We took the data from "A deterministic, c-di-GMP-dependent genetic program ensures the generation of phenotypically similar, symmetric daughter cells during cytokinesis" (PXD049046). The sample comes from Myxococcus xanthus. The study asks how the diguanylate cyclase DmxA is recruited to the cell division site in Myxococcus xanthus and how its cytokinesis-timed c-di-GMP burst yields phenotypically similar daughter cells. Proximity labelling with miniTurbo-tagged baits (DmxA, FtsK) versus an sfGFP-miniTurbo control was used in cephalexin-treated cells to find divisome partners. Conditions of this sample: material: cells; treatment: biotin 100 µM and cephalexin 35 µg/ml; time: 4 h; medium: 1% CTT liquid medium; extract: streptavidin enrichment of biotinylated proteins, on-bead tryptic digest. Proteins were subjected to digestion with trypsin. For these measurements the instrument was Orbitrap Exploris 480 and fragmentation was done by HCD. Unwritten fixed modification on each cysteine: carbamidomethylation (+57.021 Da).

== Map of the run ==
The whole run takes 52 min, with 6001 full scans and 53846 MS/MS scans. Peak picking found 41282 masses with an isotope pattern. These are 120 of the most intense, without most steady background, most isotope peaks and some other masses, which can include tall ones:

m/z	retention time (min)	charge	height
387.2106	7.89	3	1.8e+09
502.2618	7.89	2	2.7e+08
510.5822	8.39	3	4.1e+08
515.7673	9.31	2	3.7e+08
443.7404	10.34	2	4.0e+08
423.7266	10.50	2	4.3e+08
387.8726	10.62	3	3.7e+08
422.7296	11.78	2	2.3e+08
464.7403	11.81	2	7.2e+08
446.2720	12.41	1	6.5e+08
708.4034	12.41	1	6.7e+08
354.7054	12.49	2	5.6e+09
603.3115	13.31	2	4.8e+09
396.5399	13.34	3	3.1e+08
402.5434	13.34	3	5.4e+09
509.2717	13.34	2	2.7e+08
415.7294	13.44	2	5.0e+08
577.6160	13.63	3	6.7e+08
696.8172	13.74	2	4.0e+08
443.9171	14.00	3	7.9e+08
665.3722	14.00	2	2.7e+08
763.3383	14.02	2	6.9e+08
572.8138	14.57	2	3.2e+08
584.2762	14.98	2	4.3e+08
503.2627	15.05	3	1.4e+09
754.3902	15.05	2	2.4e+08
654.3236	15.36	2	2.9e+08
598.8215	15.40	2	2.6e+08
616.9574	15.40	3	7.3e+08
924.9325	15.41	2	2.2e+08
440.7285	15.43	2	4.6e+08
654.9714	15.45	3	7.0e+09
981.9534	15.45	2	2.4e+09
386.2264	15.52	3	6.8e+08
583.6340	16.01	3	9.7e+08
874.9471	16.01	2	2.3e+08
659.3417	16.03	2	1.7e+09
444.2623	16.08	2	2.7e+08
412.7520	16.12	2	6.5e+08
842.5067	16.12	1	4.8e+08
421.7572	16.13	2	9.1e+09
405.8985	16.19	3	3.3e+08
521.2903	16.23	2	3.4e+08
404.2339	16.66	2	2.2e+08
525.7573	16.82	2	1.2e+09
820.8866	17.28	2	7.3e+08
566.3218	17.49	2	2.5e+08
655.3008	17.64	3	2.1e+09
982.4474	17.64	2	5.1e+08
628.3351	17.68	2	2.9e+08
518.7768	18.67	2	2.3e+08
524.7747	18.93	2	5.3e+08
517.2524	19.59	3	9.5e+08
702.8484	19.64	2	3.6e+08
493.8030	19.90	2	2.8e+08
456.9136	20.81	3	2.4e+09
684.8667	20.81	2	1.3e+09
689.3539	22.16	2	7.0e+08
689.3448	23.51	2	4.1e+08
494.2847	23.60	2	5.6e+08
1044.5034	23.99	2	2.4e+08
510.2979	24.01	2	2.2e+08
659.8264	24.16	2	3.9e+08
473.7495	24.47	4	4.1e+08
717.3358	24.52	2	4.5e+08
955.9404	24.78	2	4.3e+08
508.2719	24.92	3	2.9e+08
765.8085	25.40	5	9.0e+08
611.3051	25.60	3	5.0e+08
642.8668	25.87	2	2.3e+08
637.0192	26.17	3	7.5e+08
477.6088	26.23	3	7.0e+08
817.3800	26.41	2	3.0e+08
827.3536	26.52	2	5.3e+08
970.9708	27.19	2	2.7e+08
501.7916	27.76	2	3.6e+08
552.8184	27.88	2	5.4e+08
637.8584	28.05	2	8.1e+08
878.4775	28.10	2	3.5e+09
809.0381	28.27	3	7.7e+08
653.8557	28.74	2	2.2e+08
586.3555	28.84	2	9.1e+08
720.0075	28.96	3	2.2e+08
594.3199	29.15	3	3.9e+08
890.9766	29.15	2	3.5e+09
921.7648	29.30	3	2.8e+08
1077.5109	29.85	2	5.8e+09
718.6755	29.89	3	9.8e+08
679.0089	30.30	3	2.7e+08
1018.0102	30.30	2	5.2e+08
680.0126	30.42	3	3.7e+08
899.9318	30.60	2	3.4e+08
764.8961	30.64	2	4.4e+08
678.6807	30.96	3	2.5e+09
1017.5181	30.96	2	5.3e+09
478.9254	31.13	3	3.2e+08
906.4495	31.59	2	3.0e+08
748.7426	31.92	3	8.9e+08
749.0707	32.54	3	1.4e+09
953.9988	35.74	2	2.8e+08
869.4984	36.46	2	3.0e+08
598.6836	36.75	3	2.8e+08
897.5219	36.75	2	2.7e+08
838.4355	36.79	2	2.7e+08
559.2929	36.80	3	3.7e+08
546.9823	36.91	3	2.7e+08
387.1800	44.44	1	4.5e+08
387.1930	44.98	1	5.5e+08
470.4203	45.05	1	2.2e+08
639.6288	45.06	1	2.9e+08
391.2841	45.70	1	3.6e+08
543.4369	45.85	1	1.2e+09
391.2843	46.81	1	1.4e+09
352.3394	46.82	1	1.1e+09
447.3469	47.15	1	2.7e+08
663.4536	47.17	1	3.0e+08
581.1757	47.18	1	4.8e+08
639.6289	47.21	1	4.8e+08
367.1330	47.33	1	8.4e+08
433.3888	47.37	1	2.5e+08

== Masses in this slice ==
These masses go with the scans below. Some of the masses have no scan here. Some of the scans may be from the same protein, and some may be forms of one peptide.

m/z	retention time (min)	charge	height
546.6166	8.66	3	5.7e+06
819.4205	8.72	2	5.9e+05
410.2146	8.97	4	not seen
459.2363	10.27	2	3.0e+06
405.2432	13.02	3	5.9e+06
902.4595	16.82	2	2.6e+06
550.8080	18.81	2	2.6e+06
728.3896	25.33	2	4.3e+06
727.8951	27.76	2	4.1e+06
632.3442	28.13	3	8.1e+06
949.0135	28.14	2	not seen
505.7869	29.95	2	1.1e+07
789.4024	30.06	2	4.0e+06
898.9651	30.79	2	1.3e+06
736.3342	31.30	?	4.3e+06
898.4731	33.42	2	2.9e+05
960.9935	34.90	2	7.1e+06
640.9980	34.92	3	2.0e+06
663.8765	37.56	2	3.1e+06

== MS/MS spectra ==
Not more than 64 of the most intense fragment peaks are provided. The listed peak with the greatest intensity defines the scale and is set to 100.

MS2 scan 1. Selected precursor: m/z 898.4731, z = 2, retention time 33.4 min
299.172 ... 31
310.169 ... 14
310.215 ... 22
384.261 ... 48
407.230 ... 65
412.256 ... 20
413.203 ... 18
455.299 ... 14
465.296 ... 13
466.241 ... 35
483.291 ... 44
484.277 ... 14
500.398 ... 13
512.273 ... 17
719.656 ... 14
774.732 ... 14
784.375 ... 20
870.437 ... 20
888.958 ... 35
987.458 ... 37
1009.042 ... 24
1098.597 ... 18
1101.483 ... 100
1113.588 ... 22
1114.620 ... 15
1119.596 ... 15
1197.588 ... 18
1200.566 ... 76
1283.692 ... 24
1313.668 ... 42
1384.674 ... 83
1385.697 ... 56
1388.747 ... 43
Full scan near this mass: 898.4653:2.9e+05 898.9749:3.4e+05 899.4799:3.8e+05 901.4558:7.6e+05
Peptide: AGLGIALVNGFTTDGAYR
Probability: 90%
Alternative assignments: none in contention
From: Response regulator (MXAN_2050, Q1DAP4)
Assignments: y4 466.241, y9 987.458, y10 1101.483, y11 1200.566, y12 1313.668, y13 1384.674, b4 299.172, b5 412.256, b6 483.291, b12 1114.620, a5 384.261, a6 455.299

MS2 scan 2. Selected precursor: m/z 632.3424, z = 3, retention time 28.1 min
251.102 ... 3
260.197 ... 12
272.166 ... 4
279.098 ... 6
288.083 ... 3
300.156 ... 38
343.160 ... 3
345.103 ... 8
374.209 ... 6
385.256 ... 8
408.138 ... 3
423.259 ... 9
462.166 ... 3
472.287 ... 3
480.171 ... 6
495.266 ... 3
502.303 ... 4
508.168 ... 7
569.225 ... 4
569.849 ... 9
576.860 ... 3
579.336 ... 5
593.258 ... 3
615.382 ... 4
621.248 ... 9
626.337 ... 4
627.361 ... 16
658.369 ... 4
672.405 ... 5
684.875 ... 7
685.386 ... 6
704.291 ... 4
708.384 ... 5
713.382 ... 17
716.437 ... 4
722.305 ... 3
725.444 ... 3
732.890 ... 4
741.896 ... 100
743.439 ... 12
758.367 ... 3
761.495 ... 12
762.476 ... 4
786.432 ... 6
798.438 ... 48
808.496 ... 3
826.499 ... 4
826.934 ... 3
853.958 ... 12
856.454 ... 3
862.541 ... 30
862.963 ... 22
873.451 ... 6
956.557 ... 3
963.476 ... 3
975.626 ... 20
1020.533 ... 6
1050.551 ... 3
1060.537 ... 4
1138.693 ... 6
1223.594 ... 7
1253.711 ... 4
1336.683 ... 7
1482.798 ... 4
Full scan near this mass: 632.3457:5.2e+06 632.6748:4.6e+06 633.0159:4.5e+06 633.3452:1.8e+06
Peptide: GLELGGDDYLTKPIYIK
Probability: 99%
Alternative assignments: none in contention
From: Response regulator (MXAN_2050, Q1DAP4)
Assignments: y2 260.197, y3 423.259, y6 761.495, y7 862.541, y8 975.626, y9 1138.693, y9++ 569.849, y10 1253.711, y10++ 627.361, y11++ 684.875, y12++ 713.382, y13 1482.798, y13++ 741.896, y14++ 798.438, y15++ 862.963, b3 300.156, y13-H2O++ 732.890, y15-H2O++ 853.958, precursor-H2O+++ 626.337, int DY-CO 251.102, int DY 279.098, int GDD 288.083, int LGGD 343.160, int GGDD 345.103, int PIY 374.209, int KPIY 502.303

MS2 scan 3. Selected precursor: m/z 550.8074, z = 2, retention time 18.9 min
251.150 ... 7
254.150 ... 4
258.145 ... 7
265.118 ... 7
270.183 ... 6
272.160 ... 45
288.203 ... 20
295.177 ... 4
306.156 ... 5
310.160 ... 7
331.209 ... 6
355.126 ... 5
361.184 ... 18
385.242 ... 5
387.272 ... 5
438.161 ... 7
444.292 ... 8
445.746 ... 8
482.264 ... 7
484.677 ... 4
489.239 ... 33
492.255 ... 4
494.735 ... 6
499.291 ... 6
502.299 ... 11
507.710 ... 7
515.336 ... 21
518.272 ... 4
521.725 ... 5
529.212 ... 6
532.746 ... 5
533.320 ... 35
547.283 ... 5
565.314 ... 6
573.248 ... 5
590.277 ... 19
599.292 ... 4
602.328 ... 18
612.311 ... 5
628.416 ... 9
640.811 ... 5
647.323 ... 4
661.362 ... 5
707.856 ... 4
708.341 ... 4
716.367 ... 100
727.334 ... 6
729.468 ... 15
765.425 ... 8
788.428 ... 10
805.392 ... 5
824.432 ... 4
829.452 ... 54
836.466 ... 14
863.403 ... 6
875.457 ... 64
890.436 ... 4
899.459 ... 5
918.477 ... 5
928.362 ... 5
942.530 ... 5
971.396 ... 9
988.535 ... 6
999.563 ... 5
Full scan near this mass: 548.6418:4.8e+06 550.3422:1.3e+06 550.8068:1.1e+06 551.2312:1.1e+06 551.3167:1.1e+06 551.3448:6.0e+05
Peptide: TGLINIQGER
Probability: 99%
Alternative assignments: none in contention
From: Response regulator (MXAN_2050, Q1DAP4)
Assignments: y3 361.184, y4 489.239, y5 602.328, y6 716.367, y7 829.452, y8 942.530, y9 999.563, b3 272.160, b4 385.242, b5 499.291, b3-H2O 254.150, b5-NH3 482.264

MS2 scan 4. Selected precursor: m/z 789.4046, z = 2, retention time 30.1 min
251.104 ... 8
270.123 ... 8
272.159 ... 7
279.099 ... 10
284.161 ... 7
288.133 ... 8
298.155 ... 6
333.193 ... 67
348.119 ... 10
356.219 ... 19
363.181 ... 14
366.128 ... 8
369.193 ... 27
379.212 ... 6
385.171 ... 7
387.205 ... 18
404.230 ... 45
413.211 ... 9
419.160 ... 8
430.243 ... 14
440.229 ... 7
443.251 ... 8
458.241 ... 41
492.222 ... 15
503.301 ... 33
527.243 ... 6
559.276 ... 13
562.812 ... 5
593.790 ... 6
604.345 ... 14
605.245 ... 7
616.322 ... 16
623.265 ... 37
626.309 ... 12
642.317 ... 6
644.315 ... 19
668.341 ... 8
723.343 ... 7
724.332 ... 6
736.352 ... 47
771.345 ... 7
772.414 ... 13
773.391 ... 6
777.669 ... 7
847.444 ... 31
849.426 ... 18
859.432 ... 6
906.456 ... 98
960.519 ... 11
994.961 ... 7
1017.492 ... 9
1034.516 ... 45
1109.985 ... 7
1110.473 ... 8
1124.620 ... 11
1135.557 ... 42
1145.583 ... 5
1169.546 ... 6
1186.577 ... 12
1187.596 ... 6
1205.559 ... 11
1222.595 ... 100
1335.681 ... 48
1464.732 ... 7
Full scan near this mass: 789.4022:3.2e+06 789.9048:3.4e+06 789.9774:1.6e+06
Peptide: IEISTQGLLMEGMR
Probability: 99%
Alternative assignments: none in contention
From: Response regulator (MXAN_2050, Q1DAP4)
Assignments: y3 363.181, y4 492.222, y5 623.265, y6 736.352, y7 849.426, y8 906.456, y9 1034.516, y10 1135.557, y11 1222.595, y12 1335.681, y12++ 668.341, y13 1464.732, b3 356.219, b4 443.251, y9-NH3 1017.492, y10-H2O++ 559.276, y11-NH3 1205.559

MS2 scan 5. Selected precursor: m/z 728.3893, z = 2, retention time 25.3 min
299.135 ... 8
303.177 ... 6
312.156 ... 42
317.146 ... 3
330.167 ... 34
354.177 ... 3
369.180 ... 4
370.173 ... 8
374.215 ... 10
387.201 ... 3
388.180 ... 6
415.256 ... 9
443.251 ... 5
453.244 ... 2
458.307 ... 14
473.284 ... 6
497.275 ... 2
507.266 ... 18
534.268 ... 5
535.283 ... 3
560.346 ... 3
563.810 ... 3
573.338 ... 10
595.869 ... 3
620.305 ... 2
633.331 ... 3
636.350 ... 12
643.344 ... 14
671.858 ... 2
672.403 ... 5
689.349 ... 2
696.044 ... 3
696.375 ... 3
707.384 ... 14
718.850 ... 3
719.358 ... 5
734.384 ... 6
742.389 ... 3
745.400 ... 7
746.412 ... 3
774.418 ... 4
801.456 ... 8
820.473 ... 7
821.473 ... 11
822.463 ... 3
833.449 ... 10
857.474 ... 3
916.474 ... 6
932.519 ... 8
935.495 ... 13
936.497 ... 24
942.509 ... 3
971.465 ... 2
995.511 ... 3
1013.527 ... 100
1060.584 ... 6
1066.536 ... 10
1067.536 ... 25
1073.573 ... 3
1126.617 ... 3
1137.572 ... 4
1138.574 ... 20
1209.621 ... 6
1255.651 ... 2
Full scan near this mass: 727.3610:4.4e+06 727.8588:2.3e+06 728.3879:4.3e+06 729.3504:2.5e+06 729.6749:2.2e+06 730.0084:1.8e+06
Peptide: LSEIPDEVN(+0.98)GLLR
Probability: 99%
Alternative assignments: none in contention
From: Response regulator (MXAN_2050, Q1DAP4)
Assignments: y4 458.307, y5 573.338, y6 672.403, y7 801.456, y8 916.474, y9 1013.527, y9++ 507.266, y10 1126.617, y10++ 563.810, y11 1255.651, y12++ 671.858, b3 330.167, b4 443.251, y9-H2O 995.511, b3-H2O 312.156, a4 415.256

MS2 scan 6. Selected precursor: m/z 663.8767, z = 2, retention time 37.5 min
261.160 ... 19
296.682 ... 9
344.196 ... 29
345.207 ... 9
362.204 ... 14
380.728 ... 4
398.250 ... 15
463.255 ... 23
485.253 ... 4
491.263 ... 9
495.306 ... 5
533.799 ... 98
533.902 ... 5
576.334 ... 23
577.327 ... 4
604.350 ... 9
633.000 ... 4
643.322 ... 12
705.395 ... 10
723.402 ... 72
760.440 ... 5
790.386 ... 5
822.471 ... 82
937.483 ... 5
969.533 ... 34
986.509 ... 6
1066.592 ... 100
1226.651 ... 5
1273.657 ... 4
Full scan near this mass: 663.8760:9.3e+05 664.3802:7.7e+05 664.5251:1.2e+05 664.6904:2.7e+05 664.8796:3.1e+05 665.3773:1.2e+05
Peptide: FIPFVFLTSQK
Probability: 99%
Alternative assignments: none in contention
From: Response regulator (MXAN_2050, Q1DAP4)
Assignments: y3 362.204, y4 463.255, y5 576.334, y6 723.402, y7 822.471, y8 969.533, y9 1066.592, y9++ 533.799, b2 261.160, b5 604.350, y3-H2O 344.196, y6-H2O 705.395, int PFVF 491.263

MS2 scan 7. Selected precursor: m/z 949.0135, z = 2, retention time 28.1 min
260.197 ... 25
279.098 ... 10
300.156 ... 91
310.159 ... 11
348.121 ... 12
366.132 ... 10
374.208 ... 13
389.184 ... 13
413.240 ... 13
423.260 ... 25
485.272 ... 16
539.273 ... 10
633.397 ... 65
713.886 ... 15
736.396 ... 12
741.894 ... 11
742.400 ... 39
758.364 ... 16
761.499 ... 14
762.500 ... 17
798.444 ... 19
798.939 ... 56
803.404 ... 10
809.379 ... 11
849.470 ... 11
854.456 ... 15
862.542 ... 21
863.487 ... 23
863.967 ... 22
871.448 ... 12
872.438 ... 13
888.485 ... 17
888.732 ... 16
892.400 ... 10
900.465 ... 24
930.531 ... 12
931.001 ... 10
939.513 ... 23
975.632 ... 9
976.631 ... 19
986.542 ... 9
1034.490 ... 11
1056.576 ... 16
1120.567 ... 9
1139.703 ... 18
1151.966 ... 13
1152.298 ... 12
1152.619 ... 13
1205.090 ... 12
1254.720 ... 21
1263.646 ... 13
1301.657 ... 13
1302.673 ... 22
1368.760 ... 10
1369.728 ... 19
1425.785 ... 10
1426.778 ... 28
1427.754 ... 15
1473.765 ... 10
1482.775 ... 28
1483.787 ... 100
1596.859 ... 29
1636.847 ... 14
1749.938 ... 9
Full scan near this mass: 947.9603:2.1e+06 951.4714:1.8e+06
Peptide: GLELGGDDYLTKPIYIK isolated at M+2
Probability: 99%
Alternative assignments: none in contention
From: Response regulator (MXAN_2050, Q1DAP4)
Assignments: y2 260.197, y3 423.260, y5 633.397, y6 761.499, y7 862.542, y8 975.632, y11 1368.760, y12 1425.785, y13 1482.775, y13++ 741.894, y14++ 798.444, b3 300.156, b4 413.240, y15-NH3++ 854.456, precursor-NH3++ 939.513, int PIY 374.208, y13++ M+1 742.400, y6 M+1 762.500, y14++ M+1 798.939, y8 M+1 976.631, y12 M+1 1426.778, y13 M+1 1483.787

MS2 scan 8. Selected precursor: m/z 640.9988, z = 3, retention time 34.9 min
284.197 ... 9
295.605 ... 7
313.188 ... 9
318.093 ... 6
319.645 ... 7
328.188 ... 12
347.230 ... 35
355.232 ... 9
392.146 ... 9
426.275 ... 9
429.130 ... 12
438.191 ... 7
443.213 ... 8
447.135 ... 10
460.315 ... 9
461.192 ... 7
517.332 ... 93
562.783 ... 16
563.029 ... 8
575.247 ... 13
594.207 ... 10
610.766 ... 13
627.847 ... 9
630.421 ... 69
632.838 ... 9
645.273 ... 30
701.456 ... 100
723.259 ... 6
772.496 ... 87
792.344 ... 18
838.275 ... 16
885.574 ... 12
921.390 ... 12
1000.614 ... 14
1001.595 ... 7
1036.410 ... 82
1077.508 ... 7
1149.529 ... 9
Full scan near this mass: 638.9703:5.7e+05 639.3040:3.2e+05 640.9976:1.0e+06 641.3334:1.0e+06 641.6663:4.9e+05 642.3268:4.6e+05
Peptide: VVEDSDFEDLAALGIISK
Probability: 99%
Alternative assignments: none in contention
From: Response regulator (MXAN_2050, Q1DAP4)
Assignments: y3 347.230, y4 460.315, y5 517.332, y6 630.421, y7 701.456, y8 772.496, y9 885.574, y10 1000.614, b3 328.188, b4 443.213, b6 645.273, b7 792.344, b8 921.390, b9 1036.410, int LGI 284.197, int AALG 313.188, int DSD 318.093, int DFE 392.146, int EDSD 447.135

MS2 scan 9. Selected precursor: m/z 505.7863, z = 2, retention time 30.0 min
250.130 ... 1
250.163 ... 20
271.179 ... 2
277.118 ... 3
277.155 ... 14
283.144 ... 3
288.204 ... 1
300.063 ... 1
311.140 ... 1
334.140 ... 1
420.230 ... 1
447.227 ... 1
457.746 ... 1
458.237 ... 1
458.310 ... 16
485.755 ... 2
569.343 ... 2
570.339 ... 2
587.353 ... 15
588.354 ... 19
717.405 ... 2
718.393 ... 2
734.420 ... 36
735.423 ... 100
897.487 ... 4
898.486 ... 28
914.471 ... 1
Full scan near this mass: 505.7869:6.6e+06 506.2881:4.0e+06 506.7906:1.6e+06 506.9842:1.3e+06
Peptide: LYFEGLIR
Probability: 99%
Alternative assignments: none in contention
From: Response regulator (MXAN_2050, Q1DAP4)
Assignments: y2 288.204, y4 458.310, y5 587.353, y6 734.420, y7 897.487, b2 277.155, y2-NH3 271.179, y5-H2O 569.343, int FEG 334.140, int FEGL 447.227

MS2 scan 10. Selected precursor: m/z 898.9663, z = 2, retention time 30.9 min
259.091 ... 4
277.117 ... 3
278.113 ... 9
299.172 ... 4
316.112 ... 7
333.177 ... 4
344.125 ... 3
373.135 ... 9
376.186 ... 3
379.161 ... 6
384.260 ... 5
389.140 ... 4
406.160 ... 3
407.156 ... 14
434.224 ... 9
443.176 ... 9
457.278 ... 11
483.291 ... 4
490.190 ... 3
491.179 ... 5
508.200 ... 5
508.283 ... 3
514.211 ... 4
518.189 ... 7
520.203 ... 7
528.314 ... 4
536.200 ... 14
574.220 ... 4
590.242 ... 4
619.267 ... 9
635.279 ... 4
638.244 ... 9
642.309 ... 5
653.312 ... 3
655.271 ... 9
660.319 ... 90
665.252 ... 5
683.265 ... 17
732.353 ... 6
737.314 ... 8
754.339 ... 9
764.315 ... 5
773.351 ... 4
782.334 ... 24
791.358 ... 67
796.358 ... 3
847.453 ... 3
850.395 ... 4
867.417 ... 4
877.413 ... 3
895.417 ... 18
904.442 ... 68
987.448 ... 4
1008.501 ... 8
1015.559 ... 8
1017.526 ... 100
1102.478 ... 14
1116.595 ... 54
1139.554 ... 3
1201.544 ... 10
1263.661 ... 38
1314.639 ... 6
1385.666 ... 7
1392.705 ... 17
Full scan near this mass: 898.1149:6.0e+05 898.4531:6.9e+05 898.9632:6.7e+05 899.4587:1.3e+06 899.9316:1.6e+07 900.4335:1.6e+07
Relative to scan 1, the neutral mass is about 0.99 Da heavier. The peaks in common include that scan's b4, b6 and y9. Moved by the same mass: that scan's y10 to 1102.478, y11 to 1201.544, y12 to 1314.639, y13 to 1385.666.
Peptide: AGLGIALVN(+0.98)GFTTDGAYR
Probability: 60%
Alternative assignments: something else (40%)
From: Response regulator (MXAN_2050, Q1DAP4), if the peptide is right
Assignments: y9 987.448, y10 1102.478, y11 1201.544, y12 1314.639, y13 1385.666, b4 299.172, b6 483.291

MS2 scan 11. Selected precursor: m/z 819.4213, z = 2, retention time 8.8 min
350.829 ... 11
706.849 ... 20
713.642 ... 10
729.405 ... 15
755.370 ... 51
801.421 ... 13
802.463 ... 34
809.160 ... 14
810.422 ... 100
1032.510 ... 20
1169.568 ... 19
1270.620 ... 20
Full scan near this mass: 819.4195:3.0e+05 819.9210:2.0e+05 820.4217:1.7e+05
Peptide: KPAATHTSDAAVANAGR
Probability: 90%
Alternative assignments: none in contention
From: Response regulator (MXAN_2050, Q1DAP4)
Assignments: y8 729.405, y11 1032.510, y12 1169.568, y13 1270.620, y15++ 706.849, y16++ 755.370, precursor-H2O++ 810.422

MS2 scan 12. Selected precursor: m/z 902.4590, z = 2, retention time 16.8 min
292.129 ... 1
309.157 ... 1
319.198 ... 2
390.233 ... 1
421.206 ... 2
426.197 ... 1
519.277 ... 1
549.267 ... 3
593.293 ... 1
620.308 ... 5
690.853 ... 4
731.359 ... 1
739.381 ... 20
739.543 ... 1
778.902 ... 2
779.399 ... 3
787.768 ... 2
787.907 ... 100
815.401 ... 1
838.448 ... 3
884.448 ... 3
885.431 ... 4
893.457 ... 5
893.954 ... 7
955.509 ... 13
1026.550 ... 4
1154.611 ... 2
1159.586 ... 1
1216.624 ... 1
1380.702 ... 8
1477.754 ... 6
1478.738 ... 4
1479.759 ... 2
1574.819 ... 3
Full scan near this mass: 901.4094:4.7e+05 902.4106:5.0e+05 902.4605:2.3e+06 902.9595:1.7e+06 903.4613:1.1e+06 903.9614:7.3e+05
Peptide: QTPPPEQAPPLEEATAK
Probability: 99%
Alternative assignments: none in contention
From: Response regulator (MXAN_2050, Q1DAP4)
Assignments: y3 319.198, y4 390.233, y5 519.277, y9 955.509, y10 1026.550, y11 1154.611, y13 1380.702, y13++ 690.853, y14 1477.754, y14++ 739.381, y15 1574.819, y15++ 787.907, y15-H2O++ 778.902, y15-NH3++ 779.399, b3-H2O 309.157, precursor-H2O++ 893.457, precursor-NH3++ 893.954, int PPPE 421.206, int PEQA 426.197, int PPPEQ 549.267, int PPPEQA 620.308

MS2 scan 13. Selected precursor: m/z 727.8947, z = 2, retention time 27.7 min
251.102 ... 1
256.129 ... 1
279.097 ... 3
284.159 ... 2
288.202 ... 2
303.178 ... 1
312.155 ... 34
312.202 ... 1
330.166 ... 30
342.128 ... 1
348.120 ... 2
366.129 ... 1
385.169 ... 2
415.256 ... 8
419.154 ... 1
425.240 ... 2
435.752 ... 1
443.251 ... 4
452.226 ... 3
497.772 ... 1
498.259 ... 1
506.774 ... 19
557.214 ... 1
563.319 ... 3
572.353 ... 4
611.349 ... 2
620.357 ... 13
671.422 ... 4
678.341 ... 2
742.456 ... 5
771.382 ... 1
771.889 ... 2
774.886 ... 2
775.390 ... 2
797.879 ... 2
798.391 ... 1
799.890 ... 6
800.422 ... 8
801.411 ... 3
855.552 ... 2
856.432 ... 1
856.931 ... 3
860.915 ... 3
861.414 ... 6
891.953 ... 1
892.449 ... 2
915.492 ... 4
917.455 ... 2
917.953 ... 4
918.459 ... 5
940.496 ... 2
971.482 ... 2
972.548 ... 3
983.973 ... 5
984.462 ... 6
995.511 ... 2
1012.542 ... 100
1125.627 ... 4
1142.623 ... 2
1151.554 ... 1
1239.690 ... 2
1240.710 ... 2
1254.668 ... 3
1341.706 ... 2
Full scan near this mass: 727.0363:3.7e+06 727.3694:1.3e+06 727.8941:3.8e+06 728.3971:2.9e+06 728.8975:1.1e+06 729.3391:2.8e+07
Against scan 5, this peptide measures about 0.99 Da lighter. The peaks in common include that scan's b3 and b4. Moved by the same mass, divided by the ion's charge: that scan's y5 to 572.353, y6 to 671.422, y8 to 915.492, y9 to 1012.542, y9++ to 506.774.
Peptide: LSEIPDEVNGLLR
Probability: 99%
Alternative assignments: none in contention
From: Response regulator (MXAN_2050, Q1DAP4)
Assignments: y2 288.202, y5 572.353, y6 671.422, y8 915.492, y9 1012.542, y9++ 506.774, y10 1125.627, y10++ 563.319, y11 1254.668, y12 1341.706, b3 330.166, b4 443.251, y9-NH3 995.511, y9-H2O++ 497.772, y9-NH3++ 498.259, b3-H2O 312.155, b4-H2O 425.240, a4 415.256, int PDE 342.128

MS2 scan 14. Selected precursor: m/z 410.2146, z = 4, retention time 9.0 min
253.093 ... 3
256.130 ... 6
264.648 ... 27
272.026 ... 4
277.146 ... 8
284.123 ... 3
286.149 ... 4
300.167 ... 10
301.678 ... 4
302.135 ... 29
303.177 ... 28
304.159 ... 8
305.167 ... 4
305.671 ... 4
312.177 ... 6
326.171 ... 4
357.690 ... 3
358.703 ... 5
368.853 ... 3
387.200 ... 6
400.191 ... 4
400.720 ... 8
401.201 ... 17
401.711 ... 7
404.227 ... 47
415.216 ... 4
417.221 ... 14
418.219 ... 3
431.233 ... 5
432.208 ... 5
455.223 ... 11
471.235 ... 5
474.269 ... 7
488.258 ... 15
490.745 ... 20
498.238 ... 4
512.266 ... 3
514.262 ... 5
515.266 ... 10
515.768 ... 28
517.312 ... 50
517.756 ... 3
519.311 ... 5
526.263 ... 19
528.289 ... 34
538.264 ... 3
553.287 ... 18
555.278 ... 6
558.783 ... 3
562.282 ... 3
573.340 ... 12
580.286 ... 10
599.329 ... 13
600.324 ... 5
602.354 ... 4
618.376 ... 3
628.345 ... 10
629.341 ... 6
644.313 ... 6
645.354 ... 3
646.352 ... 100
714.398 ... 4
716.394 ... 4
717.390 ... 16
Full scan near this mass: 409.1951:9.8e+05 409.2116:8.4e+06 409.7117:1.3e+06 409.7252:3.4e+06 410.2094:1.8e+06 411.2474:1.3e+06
Peptide: KPAATHTSDAAVANAGR
Probability: 90%
Alternative assignments: none in contention
From: Response regulator (MXAN_2050, Q1DAP4)
Assignments: y3 303.177, y4 417.221, y5 488.258, b9++ 455.223, b10++ 490.745, b11++ 526.263, y3-NH3 286.149, y4-NH3 400.191, y5-NH3 471.235
Probably mixed in: TAELTGAR [z=2] - b3 302.135, y4 404.227, b4 415.216, y5 517.312, y6 646.352, y7 717.390

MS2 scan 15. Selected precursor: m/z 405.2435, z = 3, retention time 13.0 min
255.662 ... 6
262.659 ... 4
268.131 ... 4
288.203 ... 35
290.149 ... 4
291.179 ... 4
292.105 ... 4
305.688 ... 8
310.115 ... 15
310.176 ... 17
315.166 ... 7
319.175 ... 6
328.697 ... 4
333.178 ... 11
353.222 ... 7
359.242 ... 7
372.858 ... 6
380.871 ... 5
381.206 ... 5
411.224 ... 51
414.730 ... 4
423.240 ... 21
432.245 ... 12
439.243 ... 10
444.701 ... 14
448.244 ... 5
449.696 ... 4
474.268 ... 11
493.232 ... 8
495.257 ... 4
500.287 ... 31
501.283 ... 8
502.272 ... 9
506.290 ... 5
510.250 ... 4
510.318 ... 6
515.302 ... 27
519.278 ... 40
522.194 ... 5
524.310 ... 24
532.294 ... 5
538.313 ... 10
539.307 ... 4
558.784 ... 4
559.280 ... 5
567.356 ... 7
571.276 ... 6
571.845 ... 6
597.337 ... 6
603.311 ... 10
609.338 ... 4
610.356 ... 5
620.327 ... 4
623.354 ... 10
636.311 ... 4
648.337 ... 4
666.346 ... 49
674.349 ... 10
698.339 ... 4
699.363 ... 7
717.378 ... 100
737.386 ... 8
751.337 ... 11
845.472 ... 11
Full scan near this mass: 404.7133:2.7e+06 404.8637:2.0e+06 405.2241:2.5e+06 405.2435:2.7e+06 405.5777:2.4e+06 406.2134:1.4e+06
Peptide: ALALKPTATEAK
Probability: 99%
Alternative assignments: none in contention
From: Response regulator (MXAN_2050, Q1DAP4)
Assignments: y4 448.244, y5 519.278, y6 620.327, y7 717.378, y8 845.472, y8++ 423.240, y10++ 515.302, y11++ 571.845, y7-H2O 699.363, y8-NH3++ 414.730, int PTATEA 571.276

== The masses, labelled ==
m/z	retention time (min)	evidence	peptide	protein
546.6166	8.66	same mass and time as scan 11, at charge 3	KPAATHTSDAAVANAGR	Response regulator (Q1DAP4)
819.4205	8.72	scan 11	KPAATHTSDAAVANAGR	Response regulator (Q1DAP4)
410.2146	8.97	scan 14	KPAATHTSDAAVANAGR	Response regulator (Q1DAP4)
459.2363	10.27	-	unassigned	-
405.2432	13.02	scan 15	ALALKPTATEAK	Response regulator (Q1DAP4)
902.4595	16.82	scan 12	QTPPPEQAPPLEEATAK	Response regulator (Q1DAP4)
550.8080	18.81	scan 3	TGLINIQGER	Response regulator (Q1DAP4)
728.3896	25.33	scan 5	LSEIPDEVN(+0.98)GLLR	Response regulator (Q1DAP4)
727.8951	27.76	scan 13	LSEIPDEVNGLLR	Response regulator (Q1DAP4)
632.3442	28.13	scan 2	GLELGGDDYLTKPIYIK	Response regulator (Q1DAP4)
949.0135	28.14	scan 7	GLELGGDDYLTKPIYIK isolated at M+2	Response regulator (Q1DAP4)
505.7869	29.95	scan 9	LYFEGLIR	Response regulator (Q1DAP4)
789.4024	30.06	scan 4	IEISTQGLLMEGMR	Response regulator (Q1DAP4)
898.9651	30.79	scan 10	AGLGIALVN(+0.98)GFTTDGAYR (uncertain)	Response regulator (Q1DAP4), if the peptide is right
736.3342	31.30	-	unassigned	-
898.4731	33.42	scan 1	AGLGIALVNGFTTDGAYR	Response regulator (Q1DAP4)
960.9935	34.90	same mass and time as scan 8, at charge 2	VVEDSDFEDLAALGIISK	Response regulator (Q1DAP4)
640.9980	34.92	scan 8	VVEDSDFEDLAALGIISK	Response regulator (Q1DAP4)
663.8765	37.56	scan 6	FIPFVFLTSQK	Response regulator (Q1DAP4)

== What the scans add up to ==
- Scans 1, 2, 3, 4, 5, 6, 7, 8, 9, 11, 12, 13, 14 and 15: 11 peptides of Response regulator (MXAN_2050, Q1DAP4). These scans cover residues 77-87, 95-111, 161-170, 219-232, 262-274, 285-310, 676-692, 744-760 and 833-862 of its 927 residues. Scan 10 may belong here too.